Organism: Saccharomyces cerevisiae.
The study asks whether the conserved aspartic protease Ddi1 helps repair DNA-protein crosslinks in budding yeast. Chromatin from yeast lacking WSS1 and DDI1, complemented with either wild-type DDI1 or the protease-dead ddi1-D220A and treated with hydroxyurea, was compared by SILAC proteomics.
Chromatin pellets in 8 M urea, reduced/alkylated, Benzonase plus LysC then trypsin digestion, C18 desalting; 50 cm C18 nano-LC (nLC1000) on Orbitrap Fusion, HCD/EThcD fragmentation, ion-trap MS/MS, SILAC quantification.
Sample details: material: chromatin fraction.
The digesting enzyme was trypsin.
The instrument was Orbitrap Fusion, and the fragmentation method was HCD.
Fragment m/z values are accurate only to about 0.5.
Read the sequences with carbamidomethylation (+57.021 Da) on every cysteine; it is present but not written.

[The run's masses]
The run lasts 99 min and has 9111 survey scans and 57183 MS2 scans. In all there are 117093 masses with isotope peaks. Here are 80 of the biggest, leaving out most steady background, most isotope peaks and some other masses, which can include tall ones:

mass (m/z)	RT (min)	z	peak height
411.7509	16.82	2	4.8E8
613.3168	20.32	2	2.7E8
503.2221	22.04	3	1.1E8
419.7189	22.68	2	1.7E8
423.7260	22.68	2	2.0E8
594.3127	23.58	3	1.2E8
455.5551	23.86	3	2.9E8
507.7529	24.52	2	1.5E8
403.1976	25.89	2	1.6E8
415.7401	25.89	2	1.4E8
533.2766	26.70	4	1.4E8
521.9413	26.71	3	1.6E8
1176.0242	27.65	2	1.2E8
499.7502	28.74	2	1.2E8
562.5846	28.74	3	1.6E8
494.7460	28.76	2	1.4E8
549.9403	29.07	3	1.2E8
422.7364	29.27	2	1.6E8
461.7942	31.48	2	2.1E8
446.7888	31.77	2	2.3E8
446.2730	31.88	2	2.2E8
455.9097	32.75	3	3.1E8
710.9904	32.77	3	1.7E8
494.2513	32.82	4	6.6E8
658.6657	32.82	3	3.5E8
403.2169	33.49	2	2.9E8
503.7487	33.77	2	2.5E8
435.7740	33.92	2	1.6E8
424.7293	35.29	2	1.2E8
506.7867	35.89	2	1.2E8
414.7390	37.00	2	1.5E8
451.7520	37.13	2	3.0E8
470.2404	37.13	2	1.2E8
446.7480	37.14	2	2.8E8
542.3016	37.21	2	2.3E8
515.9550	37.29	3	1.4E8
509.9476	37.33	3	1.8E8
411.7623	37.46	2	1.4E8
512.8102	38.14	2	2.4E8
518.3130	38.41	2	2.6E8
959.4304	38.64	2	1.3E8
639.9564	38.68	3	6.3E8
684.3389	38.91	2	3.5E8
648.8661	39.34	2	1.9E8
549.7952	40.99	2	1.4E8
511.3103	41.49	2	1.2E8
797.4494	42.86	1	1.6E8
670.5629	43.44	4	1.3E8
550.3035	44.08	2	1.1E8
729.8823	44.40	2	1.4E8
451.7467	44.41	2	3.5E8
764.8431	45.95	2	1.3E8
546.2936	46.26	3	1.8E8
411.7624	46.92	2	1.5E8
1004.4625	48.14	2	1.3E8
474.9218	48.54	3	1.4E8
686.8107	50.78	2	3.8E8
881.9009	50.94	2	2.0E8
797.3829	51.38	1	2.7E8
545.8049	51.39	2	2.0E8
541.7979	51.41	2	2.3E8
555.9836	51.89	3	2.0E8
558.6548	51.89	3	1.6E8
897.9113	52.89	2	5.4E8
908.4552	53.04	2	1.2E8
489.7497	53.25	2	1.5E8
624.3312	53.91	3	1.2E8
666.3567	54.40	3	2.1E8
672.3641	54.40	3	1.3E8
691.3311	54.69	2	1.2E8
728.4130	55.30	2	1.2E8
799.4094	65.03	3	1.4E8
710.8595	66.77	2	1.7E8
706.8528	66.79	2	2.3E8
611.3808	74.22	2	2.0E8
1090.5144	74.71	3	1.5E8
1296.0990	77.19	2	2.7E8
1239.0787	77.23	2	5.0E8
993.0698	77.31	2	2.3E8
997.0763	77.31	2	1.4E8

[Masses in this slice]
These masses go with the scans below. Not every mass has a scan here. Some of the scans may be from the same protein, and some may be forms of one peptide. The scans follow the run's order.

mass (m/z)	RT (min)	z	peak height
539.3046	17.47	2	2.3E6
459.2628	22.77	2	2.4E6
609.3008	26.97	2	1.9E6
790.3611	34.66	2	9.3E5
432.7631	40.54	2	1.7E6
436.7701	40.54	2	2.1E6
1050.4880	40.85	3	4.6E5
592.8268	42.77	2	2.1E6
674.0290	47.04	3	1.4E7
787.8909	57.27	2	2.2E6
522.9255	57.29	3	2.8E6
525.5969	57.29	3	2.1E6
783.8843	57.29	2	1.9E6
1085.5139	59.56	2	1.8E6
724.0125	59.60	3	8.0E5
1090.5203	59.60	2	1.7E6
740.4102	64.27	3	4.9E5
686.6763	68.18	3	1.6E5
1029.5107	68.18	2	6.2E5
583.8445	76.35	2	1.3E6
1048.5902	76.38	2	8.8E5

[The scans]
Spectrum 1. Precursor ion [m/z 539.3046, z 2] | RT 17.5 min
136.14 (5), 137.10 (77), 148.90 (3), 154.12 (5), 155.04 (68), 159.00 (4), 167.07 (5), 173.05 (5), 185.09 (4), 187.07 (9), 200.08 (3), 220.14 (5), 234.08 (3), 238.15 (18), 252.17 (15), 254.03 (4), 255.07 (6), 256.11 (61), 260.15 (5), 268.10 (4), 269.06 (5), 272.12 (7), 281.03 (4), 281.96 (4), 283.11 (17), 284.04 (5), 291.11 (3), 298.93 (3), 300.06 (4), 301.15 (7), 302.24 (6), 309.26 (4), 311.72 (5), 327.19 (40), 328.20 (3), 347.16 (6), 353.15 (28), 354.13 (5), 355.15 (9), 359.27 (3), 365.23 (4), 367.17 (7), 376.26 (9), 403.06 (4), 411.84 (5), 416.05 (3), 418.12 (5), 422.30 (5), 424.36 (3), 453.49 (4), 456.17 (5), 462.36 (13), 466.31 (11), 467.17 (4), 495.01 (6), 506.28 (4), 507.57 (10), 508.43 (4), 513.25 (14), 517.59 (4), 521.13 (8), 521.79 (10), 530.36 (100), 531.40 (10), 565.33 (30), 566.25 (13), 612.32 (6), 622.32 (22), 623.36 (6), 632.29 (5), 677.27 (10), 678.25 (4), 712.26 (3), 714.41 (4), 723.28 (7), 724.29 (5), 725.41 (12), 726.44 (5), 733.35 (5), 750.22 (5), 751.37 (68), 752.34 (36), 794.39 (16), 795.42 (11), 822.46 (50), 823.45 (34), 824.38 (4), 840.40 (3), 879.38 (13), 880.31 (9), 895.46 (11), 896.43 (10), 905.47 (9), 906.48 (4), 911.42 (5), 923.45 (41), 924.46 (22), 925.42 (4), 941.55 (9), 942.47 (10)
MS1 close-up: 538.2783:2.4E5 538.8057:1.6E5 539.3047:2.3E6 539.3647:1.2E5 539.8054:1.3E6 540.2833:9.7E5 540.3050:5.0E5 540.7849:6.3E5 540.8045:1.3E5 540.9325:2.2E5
Interpreted peaks:
- y1 +K[Label:13C(6)15N(2)], 155.04
- y2 +T, 256.11
- y3 +A, 327.19
- y5 +GE, 513.25
- y6 +V, 612.32
- y7 +L, 725.41
- y8 +D, 840.40
- y9 +A, 911.42
- b2 +R[Label:13C(6)15N(4)]A, 238.15
- b3 +D, 353.15
- b4 +L, 466.31
- b5 +V, 565.33
- b5 2+, 283.11
- b6 +G, 622.32
- b7 +E, 751.37
- b7 2+, 376.26
- b8 +A, 822.46
- b9 +T, 923.45
- b9 2+, 462.36
- y1-H2O, 137.10
- b2-H2O, 220.14
- b7-H2O, 733.35
- b9-H2O, 905.47
- a8, 794.39
- a9, 895.46
- precursor-H2O 2+, 530.36
- b3 M+1, 354.13
- b4 M+1, 467.17
- b5 M+1, 566.25
- b6 M+1, 623.36
- y7 M+1, 726.44
- b7 M+1, 752.34
- b9 M+1, 924.46
Ranking:
1. R[Label:13C(6)15N(4)]ADLVGEATK[Label:13C(6)15N(2)] | very strong

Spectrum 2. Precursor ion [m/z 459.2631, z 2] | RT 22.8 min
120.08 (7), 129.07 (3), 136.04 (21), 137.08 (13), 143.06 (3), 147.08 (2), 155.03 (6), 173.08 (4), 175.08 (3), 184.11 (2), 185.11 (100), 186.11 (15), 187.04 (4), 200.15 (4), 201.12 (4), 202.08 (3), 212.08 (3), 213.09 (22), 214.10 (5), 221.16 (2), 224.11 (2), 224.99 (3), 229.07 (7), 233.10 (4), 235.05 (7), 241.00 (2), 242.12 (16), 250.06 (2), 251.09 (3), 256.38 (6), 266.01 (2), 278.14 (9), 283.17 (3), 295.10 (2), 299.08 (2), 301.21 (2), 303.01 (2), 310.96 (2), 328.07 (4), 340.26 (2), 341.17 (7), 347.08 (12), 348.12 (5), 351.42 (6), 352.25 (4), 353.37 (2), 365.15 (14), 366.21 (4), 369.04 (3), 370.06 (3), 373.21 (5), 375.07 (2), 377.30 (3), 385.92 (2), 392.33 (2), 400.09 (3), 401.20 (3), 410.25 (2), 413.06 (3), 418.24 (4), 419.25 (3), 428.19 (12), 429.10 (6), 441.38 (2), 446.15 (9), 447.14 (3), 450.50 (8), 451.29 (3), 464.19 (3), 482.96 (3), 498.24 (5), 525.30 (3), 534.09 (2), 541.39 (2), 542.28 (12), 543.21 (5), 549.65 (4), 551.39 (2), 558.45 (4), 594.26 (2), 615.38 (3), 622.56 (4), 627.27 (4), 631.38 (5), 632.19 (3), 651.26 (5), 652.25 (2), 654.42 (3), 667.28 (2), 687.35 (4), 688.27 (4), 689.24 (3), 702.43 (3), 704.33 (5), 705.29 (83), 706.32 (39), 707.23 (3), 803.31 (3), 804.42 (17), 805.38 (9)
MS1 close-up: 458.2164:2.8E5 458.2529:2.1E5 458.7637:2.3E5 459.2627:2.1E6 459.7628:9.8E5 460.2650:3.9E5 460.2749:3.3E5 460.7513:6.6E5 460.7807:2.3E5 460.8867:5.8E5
Interpreted peaks:
- y1 +K[Label:13C(6)15N(2)], 155.03
- y2 +S, 242.12
- y3 +V, 341.17
- y4 +S, 428.19
- y5 +N, 542.28
- y6 +Y, 705.29
- y7 +V, 804.42
- b2 +LV, 213.09
- y2-H2O, 224.11
- y6-NH3, 688.27
- a2, 185.11
- immonium Y, 136.04
- y5 M+1, 543.21
- y6-NH3 M+1, 689.24
- y6 M+1, 706.32
- y7 M+1, 805.38
Ranking:
1. LVYNSVSK[Label:13C(6)15N(2)] | very strong

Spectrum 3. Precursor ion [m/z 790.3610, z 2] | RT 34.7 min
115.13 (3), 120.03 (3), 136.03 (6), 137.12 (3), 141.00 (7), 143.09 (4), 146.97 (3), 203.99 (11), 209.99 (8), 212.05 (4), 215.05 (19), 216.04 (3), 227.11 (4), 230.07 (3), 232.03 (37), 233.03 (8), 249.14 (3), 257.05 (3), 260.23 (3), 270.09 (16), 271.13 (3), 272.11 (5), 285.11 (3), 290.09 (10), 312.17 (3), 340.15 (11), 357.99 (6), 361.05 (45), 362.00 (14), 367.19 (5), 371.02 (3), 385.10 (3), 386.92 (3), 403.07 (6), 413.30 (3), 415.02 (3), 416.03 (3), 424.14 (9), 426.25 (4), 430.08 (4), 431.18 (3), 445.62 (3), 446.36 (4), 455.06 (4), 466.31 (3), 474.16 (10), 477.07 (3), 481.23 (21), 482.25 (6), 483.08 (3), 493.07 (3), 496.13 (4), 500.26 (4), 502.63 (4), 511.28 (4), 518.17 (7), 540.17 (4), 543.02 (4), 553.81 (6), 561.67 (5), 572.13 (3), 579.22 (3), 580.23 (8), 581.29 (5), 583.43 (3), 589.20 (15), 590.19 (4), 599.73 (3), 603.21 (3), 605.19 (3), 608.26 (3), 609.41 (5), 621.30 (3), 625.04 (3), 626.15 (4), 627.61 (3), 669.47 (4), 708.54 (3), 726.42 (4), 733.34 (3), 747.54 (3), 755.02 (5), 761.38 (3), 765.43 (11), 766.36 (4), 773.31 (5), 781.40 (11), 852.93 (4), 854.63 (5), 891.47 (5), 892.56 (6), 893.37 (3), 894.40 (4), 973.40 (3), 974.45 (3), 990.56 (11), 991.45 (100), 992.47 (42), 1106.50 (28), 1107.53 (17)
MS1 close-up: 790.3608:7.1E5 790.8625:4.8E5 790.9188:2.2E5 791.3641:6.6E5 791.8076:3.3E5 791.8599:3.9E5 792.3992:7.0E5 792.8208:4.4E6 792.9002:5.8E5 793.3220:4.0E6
Interpreted peaks:
- y2 +DK[Label:13C(6)15N(2)], 270.09
- y3 +P, 367.19
- y4 +G, 424.14
- y5 +G, 481.23
- y6 +V, 580.23
- y8 +GQ, 765.43
- y9 +E, 894.40
- y10 +P, 991.45
- y11 +D, 1106.50
- b2 +AC, 232.03
- b3 +E, 361.05
- b4 +L, 474.16
- b5 +D, 589.20
- y10-H2O, 973.40
- y10-NH3, 974.45
- b2-NH3, 215.05
- a2, 203.99
- precursor-H2O 2+, 781.40
- b3 M+1, 362.00
- y5 M+1, 482.25
- b5 M+1, 590.19
- y8 M+1, 766.36
- y10 M+1, 992.47
- y11 M+1, 1107.53
Ranking:
1. ACELDPEGQVGGPDK[Label:13C(6)15N(2)] | very strong

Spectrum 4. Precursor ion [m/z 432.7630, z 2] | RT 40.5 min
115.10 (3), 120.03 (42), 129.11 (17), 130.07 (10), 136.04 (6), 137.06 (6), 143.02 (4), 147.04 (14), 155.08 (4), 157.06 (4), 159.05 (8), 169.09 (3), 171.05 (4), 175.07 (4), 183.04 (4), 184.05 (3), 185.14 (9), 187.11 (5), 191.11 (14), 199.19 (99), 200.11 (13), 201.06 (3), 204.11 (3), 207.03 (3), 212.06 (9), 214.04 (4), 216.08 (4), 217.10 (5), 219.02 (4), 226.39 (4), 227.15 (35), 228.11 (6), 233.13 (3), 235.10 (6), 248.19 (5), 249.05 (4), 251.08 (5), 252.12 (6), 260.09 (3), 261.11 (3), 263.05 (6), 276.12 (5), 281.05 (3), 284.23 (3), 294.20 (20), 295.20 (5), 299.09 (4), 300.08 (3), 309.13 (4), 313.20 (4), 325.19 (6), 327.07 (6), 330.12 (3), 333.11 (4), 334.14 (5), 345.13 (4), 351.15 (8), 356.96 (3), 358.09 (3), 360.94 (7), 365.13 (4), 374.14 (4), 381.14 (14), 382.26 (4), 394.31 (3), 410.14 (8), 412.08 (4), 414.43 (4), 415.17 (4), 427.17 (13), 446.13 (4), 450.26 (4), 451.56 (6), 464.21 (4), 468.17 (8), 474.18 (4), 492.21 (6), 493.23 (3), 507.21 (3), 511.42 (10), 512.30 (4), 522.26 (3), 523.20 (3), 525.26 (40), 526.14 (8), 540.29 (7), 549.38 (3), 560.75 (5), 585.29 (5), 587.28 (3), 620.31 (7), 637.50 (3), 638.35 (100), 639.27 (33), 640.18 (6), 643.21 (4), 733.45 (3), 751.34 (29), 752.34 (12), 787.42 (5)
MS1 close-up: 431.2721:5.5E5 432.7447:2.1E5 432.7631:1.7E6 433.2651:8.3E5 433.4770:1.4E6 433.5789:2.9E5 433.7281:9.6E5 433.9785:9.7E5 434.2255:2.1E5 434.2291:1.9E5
Interpreted peaks:
- y1 +K, 147.04
- y2 +F, 294.20
- y3 +S, 381.14
- y4 +S, 468.17
- y5 +G, 525.26
- y6 +L, 638.35
- y7 +L, 751.34
- b2 +IL, 227.15
- y1-H2O, 129.11
- y2-H2O, 276.12
- y5-H2O, 507.21
- y6-H2O, 620.31
- a2, 199.19
- immonium F, 120.03
- y3 M+1, 382.26
- y5 M+1, 526.14
- y6 M+1, 639.27
- y7 M+1, 752.34
Ranking:
1. ILLGSSFK | very strong

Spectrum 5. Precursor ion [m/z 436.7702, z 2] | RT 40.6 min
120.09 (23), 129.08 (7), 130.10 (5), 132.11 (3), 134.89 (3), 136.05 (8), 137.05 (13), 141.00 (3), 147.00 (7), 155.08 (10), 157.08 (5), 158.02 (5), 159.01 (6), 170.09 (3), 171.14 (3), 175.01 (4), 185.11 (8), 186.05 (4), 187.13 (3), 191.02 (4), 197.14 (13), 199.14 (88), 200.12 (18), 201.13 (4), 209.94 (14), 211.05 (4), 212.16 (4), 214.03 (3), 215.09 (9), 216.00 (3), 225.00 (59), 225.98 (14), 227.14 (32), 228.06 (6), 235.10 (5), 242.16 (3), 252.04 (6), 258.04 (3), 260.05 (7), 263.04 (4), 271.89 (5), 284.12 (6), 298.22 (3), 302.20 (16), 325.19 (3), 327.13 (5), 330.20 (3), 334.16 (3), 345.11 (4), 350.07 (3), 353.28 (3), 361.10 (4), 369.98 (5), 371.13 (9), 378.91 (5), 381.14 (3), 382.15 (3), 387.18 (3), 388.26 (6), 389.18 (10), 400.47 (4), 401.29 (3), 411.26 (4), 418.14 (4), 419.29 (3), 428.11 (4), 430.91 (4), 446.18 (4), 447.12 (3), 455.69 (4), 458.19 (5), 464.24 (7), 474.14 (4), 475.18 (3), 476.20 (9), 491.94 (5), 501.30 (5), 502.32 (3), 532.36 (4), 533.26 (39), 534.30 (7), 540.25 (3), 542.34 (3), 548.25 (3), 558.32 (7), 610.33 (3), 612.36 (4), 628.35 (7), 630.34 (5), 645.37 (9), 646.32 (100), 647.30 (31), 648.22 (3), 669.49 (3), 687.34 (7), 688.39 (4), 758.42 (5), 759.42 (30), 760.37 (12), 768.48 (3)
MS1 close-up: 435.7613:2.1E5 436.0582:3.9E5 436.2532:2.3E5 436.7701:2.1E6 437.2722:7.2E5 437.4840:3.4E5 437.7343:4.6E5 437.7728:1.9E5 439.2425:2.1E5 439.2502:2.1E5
Against scan 4, this peptide measures about 8.01 Da heavier. Recurring here: that scan's b2. Shifted by that mass: scan 4's y1 to 155.08, y2 to 302.20, y3 to 389.18, y4 to 476.20, y5 to 533.26.
Interpreted peaks:
- y1 +K[Label:13C(6)15N(2)], 155.08
- y2 +F, 302.20
- y3 +S, 389.18
- y4 +S, 476.20
- y5 +G, 533.26
- y6 +L, 646.32
- y7 +L, 759.42
- b2 +IL, 227.14
- y1-H2O, 137.05
- y2-H2O, 284.12
- y4-H2O, 458.19
- y6-H2O, 628.35
- a2, 199.14
- y3-H2O or y7-H2O 2+, 371.13
- immonium F, 120.09
- y5 M+1, 534.30
- y6 M+1, 647.30
- y7 M+1, 760.37
Ranking:
1. ILLGSSFK[Label:13C(6)15N(2)] | very strong

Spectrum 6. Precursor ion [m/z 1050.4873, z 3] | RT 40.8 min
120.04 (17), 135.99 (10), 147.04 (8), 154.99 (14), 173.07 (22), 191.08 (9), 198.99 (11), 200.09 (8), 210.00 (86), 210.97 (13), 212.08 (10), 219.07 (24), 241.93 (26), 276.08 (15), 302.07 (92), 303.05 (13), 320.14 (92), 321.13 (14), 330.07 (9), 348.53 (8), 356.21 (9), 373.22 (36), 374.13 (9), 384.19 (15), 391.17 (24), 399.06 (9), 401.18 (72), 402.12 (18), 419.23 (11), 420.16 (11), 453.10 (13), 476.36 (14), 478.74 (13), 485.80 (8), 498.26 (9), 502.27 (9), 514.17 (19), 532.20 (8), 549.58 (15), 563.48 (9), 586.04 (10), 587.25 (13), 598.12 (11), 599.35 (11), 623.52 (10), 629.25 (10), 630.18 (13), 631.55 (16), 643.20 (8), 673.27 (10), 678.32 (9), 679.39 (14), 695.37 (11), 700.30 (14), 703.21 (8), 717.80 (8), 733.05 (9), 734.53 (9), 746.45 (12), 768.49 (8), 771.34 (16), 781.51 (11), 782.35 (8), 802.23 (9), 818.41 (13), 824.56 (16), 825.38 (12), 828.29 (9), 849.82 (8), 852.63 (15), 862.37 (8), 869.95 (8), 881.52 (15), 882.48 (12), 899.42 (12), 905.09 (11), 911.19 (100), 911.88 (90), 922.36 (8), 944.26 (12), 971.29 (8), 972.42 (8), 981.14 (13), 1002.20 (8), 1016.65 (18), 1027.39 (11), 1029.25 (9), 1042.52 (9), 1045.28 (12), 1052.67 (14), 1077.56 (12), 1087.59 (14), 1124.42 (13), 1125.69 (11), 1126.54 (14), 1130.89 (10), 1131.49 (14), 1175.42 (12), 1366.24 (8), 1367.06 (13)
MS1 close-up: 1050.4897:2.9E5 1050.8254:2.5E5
Interpreted peaks:
- y1 +K, 147.04
- y4 +EEA, 476.36
- y7 +EKE, 862.37
- y13 2+, 717.80
- y14 2+ +G, 746.45
- y18 2+, 881.52
- y21 2+ +GAA, 981.14
- y22 2+ +A, 1016.65
- y24 2+ +AA, 1087.59
- y31 2+, 1366.24
- y31 3+, 911.19
- b2 +FA, 219.07
- b3 +T, 320.14
- b4 +V, 419.23
- b4 2+, 210.00
- b3-H2O, 302.07
- b4-H2O, 401.18
- b5-H2O, 498.26
- b6-H2O, 599.35
- a2, 191.08
- immonium F, 120.04
- b4-H2O M+1, 402.12
Ranking:
1. FATVPTGGASSAAAGAAGAAAGGDAAEEEKEEEAK | very strong

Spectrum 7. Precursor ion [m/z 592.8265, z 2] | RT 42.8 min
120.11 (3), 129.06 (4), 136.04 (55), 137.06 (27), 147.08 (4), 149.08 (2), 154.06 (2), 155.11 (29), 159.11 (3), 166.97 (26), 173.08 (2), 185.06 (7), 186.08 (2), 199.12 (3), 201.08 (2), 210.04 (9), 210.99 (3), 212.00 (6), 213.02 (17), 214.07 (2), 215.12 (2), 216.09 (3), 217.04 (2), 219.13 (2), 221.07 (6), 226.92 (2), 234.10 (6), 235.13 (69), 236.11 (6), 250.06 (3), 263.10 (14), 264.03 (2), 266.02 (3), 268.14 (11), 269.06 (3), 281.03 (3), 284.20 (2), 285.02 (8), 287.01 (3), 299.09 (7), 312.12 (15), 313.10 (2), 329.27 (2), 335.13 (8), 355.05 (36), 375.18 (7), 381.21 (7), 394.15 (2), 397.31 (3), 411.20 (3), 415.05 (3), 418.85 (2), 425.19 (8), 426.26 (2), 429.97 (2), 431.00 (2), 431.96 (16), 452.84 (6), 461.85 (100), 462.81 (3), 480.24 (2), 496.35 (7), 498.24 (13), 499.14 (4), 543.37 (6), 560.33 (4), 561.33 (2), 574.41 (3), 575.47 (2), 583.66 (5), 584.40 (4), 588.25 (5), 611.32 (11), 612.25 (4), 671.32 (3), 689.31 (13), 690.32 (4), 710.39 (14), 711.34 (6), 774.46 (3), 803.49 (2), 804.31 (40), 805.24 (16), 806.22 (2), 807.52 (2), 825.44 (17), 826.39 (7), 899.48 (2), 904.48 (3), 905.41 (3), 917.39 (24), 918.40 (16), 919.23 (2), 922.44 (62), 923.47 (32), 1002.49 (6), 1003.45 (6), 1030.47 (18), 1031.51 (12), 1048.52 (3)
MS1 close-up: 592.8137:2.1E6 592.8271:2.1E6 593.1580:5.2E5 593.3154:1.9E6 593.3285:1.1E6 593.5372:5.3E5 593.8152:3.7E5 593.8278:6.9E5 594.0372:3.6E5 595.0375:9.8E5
Interpreted peaks:
- y1 +K[Label:13C(6)15N(2)], 155.11
- y2 +L, 268.14
- y3 +L, 381.21
- y4 +D, 496.35
- y5 +D, 611.32
- y6 +Y, 774.46
- y7 +M, 905.41
- b3 +R[Label:13C(6)15N(4)]LM, 411.20
- b4 +Y, 574.41
- b5 +D, 689.31
- b6 +D, 804.31
- b7 +L, 917.39
- b8 +L, 1030.47
- b2-NH3, 263.10
- b3-NH3, 394.15
- b5-H2O, 671.32
- b7-H2O, 899.48
- a8, 1002.49
- immonium Y, 136.04
- y5 M+1, 612.25
- b5 M+1, 690.32
- b6 M+1, 805.24
- b7 M+1, 918.40
- b8 M+1, 1031.51
Ranking:
1. R[Label:13C(6)15N(4)]LMYDDLLK[Label:13C(6)15N(2)] | very strong

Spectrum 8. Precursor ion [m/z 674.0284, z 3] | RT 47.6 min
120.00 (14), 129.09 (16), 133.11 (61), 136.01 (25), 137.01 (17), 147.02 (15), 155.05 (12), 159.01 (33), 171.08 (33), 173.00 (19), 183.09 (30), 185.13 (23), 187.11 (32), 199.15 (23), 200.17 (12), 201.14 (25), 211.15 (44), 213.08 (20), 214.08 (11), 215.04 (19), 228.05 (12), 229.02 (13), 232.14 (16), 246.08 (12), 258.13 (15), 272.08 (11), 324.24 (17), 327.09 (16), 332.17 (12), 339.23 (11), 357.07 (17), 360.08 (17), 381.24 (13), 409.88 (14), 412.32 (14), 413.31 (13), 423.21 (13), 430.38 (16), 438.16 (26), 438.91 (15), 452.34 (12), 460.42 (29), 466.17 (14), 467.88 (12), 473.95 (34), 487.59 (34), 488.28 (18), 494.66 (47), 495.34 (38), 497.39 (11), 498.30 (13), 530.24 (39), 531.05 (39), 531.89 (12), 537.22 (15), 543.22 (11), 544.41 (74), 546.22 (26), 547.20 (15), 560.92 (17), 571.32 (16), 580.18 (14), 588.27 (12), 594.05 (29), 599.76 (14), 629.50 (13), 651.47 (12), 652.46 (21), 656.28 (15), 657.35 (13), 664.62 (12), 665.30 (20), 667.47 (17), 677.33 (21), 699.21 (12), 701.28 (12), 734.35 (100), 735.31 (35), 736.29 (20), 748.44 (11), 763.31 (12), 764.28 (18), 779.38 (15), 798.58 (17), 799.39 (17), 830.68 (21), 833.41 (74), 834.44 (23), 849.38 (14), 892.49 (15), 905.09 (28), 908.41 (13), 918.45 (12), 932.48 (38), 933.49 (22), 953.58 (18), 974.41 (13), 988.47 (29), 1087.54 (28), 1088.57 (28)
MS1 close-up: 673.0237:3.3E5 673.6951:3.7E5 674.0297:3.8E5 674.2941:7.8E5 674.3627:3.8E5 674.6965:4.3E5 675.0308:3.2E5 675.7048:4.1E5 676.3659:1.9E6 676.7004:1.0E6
Interpreted peaks: -
Ranking: no reliable match

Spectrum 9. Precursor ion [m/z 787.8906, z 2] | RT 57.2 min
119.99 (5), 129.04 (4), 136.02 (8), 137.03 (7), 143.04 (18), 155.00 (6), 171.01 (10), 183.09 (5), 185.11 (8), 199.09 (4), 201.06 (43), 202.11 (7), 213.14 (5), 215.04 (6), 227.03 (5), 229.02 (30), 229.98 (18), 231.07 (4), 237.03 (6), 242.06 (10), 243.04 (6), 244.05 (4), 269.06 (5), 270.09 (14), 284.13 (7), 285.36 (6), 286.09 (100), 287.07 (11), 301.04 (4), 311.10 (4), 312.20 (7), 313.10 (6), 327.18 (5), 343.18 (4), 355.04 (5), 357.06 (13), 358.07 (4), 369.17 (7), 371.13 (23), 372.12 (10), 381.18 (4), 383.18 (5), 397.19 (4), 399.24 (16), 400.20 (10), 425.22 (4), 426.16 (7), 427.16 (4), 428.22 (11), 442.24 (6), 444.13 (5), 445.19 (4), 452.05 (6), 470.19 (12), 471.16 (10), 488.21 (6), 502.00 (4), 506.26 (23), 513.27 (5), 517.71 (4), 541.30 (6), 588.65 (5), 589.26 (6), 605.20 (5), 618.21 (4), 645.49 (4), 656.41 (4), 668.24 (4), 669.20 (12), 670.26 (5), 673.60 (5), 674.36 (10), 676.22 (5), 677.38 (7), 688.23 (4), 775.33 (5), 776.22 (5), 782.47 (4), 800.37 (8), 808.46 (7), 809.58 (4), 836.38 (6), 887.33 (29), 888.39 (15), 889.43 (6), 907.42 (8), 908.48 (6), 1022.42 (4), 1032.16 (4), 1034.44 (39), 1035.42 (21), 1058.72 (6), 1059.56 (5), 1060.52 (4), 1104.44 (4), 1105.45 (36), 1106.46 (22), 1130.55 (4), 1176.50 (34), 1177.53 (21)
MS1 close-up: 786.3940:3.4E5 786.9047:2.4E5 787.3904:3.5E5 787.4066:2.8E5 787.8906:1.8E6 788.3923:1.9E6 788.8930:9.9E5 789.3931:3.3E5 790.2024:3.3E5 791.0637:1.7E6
Interpreted peaks:
- y1 +K[Label:13C(6)15N(2)], 155.00
- y2 +D, 270.09
- y3 +V, 369.17
- y4 +H, 506.26
- y5 +Y, 669.20
- y6 +M, 800.37
- y7 +S, 887.33
- y8 +F, 1034.44
- y8 2+, 517.71
- y9 +A, 1105.45
- y10 +A, 1176.50
- b2 +DL, 229.02
- b3 +G, 286.09
- b4 +I, 399.24
- b5 +A, 470.19
- b6 +A, 541.30
- b7 +F, 688.23
- b8 +S, 775.33
- y4-H2O, 488.21
- b4-H2O, 381.18
- a2, 201.06
- a4, 371.13
- a5, 442.24
- a6, 513.27
- immonium F, 119.99
- immonium Y, 136.02
- y8 M+1, 1035.42
- y9 M+1, 1106.46
- y10 M+1, 1177.53
Ranking:
1. DLGIAAFSMYHVDK[Label:13C(6)15N(2)] | very strong

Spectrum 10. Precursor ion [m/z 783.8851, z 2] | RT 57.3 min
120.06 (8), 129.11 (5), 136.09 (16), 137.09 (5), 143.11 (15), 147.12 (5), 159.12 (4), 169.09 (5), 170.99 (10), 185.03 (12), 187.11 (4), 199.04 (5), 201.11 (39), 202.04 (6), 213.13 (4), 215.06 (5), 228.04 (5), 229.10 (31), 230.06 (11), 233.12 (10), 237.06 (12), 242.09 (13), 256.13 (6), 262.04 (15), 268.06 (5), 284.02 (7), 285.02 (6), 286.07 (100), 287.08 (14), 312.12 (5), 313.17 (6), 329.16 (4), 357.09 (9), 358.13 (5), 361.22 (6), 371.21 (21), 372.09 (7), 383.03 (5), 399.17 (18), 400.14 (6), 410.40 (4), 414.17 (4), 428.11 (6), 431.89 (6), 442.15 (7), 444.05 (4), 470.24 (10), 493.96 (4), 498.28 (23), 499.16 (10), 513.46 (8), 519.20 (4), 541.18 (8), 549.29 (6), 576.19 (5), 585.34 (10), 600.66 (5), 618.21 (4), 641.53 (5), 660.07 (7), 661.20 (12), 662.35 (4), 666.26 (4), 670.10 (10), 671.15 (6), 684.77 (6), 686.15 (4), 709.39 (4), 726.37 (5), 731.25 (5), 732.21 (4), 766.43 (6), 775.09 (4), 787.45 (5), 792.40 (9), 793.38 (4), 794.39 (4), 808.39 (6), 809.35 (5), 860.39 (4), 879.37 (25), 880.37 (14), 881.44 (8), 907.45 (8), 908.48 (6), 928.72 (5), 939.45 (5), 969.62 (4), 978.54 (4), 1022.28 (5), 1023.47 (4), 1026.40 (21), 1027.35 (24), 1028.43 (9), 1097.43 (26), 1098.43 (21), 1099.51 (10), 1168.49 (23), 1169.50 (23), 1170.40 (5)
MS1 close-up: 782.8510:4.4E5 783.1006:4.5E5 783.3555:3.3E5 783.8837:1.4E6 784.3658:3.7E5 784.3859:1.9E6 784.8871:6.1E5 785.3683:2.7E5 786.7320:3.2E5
Against scan 9, this peptide measures about 8.01 Da lighter. Recurring here: scan 9's b2, b3, b4, b5 and b6. Moved by the same mass: that scan's y1 to 147.12, y2 to 262.04, y3 to 361.22, y4 to 498.28, y5 to 661.20.
Interpreted peaks:
- y1 +K, 147.12
- y2 +D, 262.04
- y3 +V, 361.22
- y4 +H, 498.28
- y5 +Y, 661.20
- y6 +M, 792.40
- y7 +S, 879.37
- y8 +F, 1026.40
- y9 +A, 1097.43
- y10 +A, 1168.49
- b2 +DL, 229.10
- b3 +G, 286.07
- b4 +I, 399.17
- b5 +A, 470.24
- b6 +A, 541.18
- y1-H2O, 129.11
- b3-H2O, 268.06
- a2, 201.11
- a4, 371.21
- a5, 442.15
- immonium F, 120.06
- immonium Y, 136.09
- b4 M+1, 400.14
- y4 M+1, 499.16
- y5 M+1, 662.35
- y6 M+1, 793.38
- y7 M+1, 880.37
- y9 M+1, 1098.43
Ranking:
1. DLGIAAFSMYHVDK | very strong

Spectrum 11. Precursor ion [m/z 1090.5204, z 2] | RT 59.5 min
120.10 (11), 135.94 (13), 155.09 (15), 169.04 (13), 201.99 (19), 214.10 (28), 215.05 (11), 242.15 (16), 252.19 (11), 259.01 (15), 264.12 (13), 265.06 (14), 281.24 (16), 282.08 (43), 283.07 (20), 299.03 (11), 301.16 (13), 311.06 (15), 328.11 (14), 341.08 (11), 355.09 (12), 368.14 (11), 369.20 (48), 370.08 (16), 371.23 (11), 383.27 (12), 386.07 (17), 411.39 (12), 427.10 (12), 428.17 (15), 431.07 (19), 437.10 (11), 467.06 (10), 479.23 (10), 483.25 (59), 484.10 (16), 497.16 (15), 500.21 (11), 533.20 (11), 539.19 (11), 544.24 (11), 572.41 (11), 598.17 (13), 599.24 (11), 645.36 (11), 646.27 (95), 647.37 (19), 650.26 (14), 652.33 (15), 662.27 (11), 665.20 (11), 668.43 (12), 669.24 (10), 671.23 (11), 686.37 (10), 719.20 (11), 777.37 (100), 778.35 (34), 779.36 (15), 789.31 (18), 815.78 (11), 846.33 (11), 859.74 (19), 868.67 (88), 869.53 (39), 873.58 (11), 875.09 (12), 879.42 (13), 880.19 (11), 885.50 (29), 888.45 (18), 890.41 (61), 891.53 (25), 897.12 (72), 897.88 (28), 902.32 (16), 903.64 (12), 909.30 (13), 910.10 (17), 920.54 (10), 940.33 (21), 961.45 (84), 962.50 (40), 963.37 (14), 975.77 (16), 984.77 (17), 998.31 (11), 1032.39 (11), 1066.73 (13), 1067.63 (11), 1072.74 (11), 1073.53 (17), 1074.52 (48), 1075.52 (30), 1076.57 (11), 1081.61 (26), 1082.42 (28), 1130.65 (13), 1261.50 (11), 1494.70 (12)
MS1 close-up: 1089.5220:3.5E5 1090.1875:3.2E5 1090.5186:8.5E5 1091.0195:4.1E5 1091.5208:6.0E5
Interpreted peaks:
- y2 +PR[Label:13C(6)15N(4)], 282.08
- y3 +S, 369.20
- y4 +N, 483.25
- y5 +Y, 646.27
- y6 +M, 777.37
- y7 +L, 890.41
- y8 +A, 961.45
- y9 +L, 1074.52
- y13, 1494.70
- y16 2+ +PGS, 868.67
- y17 2+ +G, 897.12
- b2 +VN, 214.10
- b3 +S, 301.16
- b7, 599.24
- b8 +S, 686.37
- y2-H2O, 264.12
- b5-H2O, 427.10
- b5-NH3, 428.17
- b10-H2O, 902.32
- precursor-H2O 2+, 1081.61
- immonium F, 120.10
- immonium Y, 135.94
- y4 M+1, 484.10
- y5 M+1, 647.37
- y6 M+1, 778.35
- y7 M+1, 891.53
- y8 M+1, 962.50
- y9 M+1, 1075.52
Ranking:
1. VNSSGPGSSFGELALMYNSPR[Label:13C(6)15N(4)] | very strong

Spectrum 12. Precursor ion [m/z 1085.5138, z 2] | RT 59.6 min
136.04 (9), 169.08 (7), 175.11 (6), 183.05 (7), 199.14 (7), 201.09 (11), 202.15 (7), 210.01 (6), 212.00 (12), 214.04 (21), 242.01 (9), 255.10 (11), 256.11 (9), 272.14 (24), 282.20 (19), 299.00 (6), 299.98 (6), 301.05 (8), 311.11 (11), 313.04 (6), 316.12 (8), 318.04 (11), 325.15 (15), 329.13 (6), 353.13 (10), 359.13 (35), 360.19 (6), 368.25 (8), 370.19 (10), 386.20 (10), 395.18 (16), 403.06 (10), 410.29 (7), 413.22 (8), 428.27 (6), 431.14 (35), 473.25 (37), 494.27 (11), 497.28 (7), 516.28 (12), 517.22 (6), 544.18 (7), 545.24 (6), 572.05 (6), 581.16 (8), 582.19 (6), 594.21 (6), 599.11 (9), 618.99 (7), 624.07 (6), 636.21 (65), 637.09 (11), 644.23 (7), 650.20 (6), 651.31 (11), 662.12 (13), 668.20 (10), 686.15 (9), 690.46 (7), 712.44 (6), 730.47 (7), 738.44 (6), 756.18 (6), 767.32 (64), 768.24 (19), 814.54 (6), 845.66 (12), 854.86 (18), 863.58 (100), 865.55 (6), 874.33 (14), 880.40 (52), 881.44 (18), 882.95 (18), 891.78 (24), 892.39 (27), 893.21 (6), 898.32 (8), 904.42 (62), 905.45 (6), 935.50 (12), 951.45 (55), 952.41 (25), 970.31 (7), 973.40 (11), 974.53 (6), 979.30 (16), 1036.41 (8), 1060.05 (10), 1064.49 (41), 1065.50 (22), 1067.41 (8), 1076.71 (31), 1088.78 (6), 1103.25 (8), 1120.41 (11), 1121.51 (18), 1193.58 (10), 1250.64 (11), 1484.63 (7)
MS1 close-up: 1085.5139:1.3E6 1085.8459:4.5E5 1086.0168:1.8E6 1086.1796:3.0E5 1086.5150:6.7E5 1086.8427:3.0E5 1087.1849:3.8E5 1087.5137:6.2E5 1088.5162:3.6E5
Compared with scan 11, this peptide measures about 10.01 Da lighter. Shared peaks include that scan's b2, b3, b7 and b8. Moved by the same mass: scan 11's y2 to 272.14, y3 to 359.13, y4 to 473.25, y5 to 636.21, y6 to 767.32.
Interpreted peaks:
- y1 +R, 175.11
- y2 +P, 272.14
- y3 +S, 359.13
- y4 +N, 473.25
- y5 +Y, 636.21
- y6 +M, 767.32
- y7 +L, 880.40
- y8 +A, 951.45
- y9 +L, 1064.49
- y10 +E, 1193.58
- y11 +G, 1250.64
- y13 +SF, 1484.63
- y16 2+ +PGS, 863.58
- y18 2+ +SG, 935.50
- y20 2+ +NS, 1036.41
- b2 +VN, 214.04
- b3 +S, 301.05
- b7, 599.11
- b8 +S, 686.15
- y2-NH3, 255.10
- b4-H2O, 370.19
- b5-NH3, 428.27
- b7-H2O, 581.16
- b8-H2O, 668.20
- b9-NH3, 756.18
- a10 or y17 2+, 892.39
- precursor-H2O 2+, 1076.71
- immonium Y, 136.04
- y5 M+1, 637.09
- y6 M+1, 768.24
- y7 M+1, 881.44
- y8 M+1, 952.41
- y9 M+1, 1065.50
Ranking:
1. VNSSGPGSSFGELALMYNSPR | very strong

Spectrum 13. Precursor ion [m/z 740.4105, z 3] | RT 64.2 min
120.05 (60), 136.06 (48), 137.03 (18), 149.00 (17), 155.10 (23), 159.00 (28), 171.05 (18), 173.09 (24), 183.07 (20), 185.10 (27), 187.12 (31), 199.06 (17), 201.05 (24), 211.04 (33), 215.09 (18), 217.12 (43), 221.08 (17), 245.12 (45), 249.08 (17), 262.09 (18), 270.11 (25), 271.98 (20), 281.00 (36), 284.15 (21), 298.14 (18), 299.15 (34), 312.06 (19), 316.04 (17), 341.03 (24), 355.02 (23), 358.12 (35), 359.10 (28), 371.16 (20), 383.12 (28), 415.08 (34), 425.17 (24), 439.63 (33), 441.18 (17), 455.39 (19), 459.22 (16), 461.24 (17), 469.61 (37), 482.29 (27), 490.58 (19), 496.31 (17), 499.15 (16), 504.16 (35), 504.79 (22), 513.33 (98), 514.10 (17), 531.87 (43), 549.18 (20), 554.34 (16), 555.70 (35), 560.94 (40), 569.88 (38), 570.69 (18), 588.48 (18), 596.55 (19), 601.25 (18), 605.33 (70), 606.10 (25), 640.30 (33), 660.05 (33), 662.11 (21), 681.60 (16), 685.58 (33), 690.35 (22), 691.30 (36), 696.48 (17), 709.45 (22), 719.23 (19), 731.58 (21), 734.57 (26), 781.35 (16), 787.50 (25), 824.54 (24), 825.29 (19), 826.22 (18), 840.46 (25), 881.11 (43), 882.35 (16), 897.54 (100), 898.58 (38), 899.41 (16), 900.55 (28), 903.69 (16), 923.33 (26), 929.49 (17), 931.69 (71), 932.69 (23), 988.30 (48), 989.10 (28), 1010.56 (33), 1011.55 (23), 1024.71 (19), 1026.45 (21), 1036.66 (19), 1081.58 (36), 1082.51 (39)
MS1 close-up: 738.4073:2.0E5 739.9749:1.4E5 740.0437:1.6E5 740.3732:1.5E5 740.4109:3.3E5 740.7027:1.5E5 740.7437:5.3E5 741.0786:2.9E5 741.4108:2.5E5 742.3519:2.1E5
Interpreted peaks:
- y1 +K[Label:13C(6)15N(2)], 155.10
- y2 +D, 270.11
- y3 +L, 383.12
- y4 +V, 482.29
- y6 +SA, 640.30
- y8 +TV, 840.46
- y9 +G, 897.54
- y10 +I, 1010.56
- y11 +A, 1081.58
- y17 2+, 824.54
- y18 2+ +L, 881.11
- y19 2+ +T, 931.69
- y20 2+ +L, 988.30
- y21 2+ +P, 1036.66
- b2 +FP, 245.12
- b3 +L, 358.12
- b4 +T, 459.22
- b9 2+, 469.61
- b10 2+ +S, 513.33
- b11 2+ +I, 569.88
- b12 2+ +A, 605.33
- b13 2+ +I, 662.11
- b14 2+ +G, 690.35
- b4-H2O, 441.18
- b5-H2O, 554.34
- a2, 217.12
- precursor-H2O 3+, 734.57
- immonium F, 120.05
- y9 M+1, 898.58
- y10 M+1, 1011.55
Ranking:
1. FPLTLGGDHSIAIGTVSAVLDK[Label:13C(6)15N(2)] | very strong

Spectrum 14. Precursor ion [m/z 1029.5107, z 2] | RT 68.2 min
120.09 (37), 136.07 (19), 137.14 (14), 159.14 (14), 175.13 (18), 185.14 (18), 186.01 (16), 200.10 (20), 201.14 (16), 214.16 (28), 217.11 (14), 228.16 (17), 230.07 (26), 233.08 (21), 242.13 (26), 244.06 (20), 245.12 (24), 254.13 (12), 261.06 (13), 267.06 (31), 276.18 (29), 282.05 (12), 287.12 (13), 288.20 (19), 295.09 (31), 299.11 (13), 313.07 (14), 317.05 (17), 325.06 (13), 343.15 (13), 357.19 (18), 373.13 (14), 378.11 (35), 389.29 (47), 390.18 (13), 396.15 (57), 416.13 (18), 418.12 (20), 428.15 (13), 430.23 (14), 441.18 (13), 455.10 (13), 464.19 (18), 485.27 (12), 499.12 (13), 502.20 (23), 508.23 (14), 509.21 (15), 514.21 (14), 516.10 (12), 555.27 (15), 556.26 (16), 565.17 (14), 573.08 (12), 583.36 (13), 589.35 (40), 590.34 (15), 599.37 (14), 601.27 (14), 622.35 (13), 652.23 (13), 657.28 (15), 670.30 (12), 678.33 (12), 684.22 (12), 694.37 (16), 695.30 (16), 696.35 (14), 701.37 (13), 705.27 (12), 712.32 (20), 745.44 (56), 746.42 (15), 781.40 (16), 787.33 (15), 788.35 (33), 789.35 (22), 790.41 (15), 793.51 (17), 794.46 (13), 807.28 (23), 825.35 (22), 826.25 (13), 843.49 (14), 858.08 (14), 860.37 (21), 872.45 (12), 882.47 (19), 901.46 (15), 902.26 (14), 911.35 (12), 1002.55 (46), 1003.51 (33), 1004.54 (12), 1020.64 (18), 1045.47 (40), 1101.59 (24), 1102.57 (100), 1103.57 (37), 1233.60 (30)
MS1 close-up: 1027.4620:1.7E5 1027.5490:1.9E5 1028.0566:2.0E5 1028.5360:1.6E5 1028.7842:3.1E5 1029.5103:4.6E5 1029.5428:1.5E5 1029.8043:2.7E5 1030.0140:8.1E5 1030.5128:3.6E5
Interpreted peaks:
- y1 +R, 175.13
- y2 +T, 276.18
- y3 +I, 389.29
- y4 +I, 502.20
- y5 +S, 589.35
- y7 +GV, 745.44
- y8 +D, 860.37
- y10 +GQ, 1045.47
- y11 +G, 1102.57
- y12 +M, 1233.60
- y17 2+, 882.47
- b2 +FF, 295.09
- b3 +T, 396.15
- b6 +MGQ, 712.32
- b7 +I, 825.35
- y4-NH3, 485.27
- b3-H2O, 378.11
- b4-H2O, 509.21
- b6-H2O, 694.37
- b7-H2O, 807.28
- a2, 267.06
- a5, 556.26
- precursor-H2O 2+, 1020.64
- y3 M+1, 390.18
- y5 M+1, 590.34
- y7 M+1, 746.42
- b7 M+1, 826.25
- y11 M+1, 1103.57
Ranking:
1. FFTMGQIMGGQDGVSIITR | very strong

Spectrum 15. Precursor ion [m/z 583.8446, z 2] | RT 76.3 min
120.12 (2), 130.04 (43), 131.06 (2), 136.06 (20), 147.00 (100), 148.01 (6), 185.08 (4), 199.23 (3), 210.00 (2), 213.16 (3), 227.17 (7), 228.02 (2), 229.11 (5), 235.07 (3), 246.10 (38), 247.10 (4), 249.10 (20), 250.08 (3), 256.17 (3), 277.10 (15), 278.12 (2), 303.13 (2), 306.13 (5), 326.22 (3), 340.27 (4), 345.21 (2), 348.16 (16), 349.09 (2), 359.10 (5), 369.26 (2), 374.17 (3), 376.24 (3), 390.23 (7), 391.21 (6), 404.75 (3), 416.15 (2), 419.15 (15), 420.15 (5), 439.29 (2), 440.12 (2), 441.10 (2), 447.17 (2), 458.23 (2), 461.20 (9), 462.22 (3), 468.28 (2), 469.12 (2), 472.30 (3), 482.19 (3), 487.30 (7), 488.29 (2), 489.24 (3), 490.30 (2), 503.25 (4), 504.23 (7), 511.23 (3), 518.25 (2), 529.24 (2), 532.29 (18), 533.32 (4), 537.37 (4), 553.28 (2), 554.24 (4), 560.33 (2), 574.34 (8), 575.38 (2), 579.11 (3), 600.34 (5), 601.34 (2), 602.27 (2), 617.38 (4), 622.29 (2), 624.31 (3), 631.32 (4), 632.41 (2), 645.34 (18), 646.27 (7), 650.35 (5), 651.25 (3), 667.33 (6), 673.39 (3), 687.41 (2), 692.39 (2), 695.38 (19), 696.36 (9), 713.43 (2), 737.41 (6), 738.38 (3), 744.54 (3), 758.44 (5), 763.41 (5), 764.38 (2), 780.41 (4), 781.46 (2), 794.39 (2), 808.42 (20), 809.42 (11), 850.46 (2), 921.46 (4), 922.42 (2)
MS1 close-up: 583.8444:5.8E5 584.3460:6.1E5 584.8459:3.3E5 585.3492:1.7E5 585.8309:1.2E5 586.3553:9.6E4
Interpreted peaks:
- y1 +Q, 147.00
- y2 +V, 246.10
- y3 +L, 359.10
- y4 +L, 472.30
- b2 +YL, 277.10
- b3 +A, 348.16
- b4 +A, 419.15
- b6 +YL, 695.38
- b7 +L, 808.42
- b8 +L, 921.46
- y1-NH3, 130.04
- y2-NH3, 229.11
- a2, 249.10
- b4 M+1, 420.15
- b6 M+1, 696.36
- b7 M+1, 809.42
- b8 M+1, 922.42
Ranking:
1. YLAAYLLLVQ | very strong

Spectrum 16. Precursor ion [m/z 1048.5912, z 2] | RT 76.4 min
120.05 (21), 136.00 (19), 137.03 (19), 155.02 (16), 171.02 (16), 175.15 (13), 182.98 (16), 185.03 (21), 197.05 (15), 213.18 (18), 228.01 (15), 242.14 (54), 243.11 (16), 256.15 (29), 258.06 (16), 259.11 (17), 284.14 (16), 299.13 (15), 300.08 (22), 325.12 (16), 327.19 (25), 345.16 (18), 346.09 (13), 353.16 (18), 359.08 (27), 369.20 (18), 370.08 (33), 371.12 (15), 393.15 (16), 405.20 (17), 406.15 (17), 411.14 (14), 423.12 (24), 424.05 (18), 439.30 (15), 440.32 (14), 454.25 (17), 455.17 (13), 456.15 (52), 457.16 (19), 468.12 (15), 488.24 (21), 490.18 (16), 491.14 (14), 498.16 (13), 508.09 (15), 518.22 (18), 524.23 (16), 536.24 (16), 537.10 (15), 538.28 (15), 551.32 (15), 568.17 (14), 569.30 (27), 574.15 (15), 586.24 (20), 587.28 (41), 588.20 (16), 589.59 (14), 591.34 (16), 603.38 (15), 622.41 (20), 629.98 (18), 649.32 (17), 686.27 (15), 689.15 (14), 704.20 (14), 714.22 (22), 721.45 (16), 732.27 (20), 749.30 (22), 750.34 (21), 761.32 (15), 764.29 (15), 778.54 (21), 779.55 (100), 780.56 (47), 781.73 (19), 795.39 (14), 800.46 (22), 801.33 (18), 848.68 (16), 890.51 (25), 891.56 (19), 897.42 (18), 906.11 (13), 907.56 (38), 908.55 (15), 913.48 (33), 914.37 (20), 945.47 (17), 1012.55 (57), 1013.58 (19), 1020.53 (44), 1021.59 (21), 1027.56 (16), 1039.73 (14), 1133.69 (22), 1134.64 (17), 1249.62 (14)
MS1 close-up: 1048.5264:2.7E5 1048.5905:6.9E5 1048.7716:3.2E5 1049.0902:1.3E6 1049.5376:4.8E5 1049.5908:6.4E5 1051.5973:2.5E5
Interpreted peaks:
- y1 +K[Label:13C(6)15N(2)], 155.02
- y2 +T, 256.15
- y3 +L, 369.20
- y4 +S, 456.15
- y5 +L, 569.30
- y7 +PL, 779.55
- y8 +Q, 907.56
- y9 +L, 1020.53
- y10 +L, 1133.69
- b3 +AGL, 242.14
- b4 +Q, 370.08
- b5 +S, 457.16
- b6 +E, 586.24
- b7 +Y, 749.30
- y1-H2O, 137.03
- y5-H2O, 551.32
- y8-NH3, 890.51
- b4-NH3, 353.16
- b6-H2O, 568.17
- b7-NH3, 732.27
- precursor-H2O 2+, 1039.73
- immonium Y, 136.00
- y7 M+1, 780.56
- y8 M+1, 908.55
- y9 M+1, 1021.59
- y10 M+1, 1134.64
Ranking:
1. AGLQSEYVDLLQPLLSLTK[Label:13C(6)15N(2)] | very strong

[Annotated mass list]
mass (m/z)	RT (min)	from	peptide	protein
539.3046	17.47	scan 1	R[Label:13C(6)15N(4)]ADLVGEATK[Label:13C(6)15N(2)]	CAR1
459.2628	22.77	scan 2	LVYNSVSK[Label:13C(6)15N(2)]	CAR1
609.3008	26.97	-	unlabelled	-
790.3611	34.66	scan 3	ACELDPEGQVGGPDK[Label:13C(6)15N(2)]	ACL4
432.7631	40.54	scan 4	ILLGSSFK	BCY1
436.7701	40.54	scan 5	ILLGSSFK[Label:13C(6)15N(2)]	BCY1
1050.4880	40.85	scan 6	FATVPTGGASSAAAGAAGAAAGGDAAEEEKEEEAK	RPP2B
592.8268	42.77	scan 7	R[Label:13C(6)15N(4)]LMYDDLLK[Label:13C(6)15N(2)]	BCY1
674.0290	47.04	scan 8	unlabelled	-
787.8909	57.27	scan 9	DLGIAAFSMYHVDK[Label:13C(6)15N(2)]	CAR1
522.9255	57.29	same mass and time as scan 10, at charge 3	DLGIAAFSMYHVDK	CAR1
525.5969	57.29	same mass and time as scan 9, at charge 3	DLGIAAFSMYHVDK[Label:13C(6)15N(2)]	CAR1
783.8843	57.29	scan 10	DLGIAAFSMYHVDK	CAR1
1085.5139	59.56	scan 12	VNSSGPGSSFGELALMYNSPR	BCY1
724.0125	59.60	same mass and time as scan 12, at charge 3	VNSSGPGSSFGELALMYNSPR	BCY1
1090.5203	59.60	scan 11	VNSSGPGSSFGELALMYNSPR[Label:13C(6)15N(4)]	BCY1
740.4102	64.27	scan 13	FPLTLGGDHSIAIGTVSAVLDK[Label:13C(6)15N(2)]	CAR1
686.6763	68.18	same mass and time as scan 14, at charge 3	FFTMGQIMGGQDGVSIITR	ACL4
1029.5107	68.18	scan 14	FFTMGQIMGGQDGVSIITR	ACL4
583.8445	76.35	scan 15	YLAAYLLLVQ	RPP2B
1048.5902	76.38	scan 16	AGLQSEYVDLLQPLLSLTK[Label:13C(6)15N(2)]	ACL4

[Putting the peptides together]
- Scans 1, 2, 9, 10 and 13: 4 peptides of Arginase (CAR1, P00812). These scans cover residues 91-108, 115-136 and 214-227 of its 333 residues.
- Scans 3, 14 and 16: 3 peptides of Assembly chaperone of RPL4 (ACL4, Q03771). These scans cover residues 68-101 and 214-232 of its 387 residues.
- Scans 4, 5, 7, 11 and 12: 3 peptides of cAMP-dependent protein kinase regulatory subunit (BCY1, P07278). These scans cover residues 238-258, 281-288 and 290-298 of its 416 residues.
- Scans 6 and 15: 2 peptides of Large ribosomal subunit protein P2B (RPP2B, P02400). These scans cover residues 3-12 and 63-97 of its 110 residues.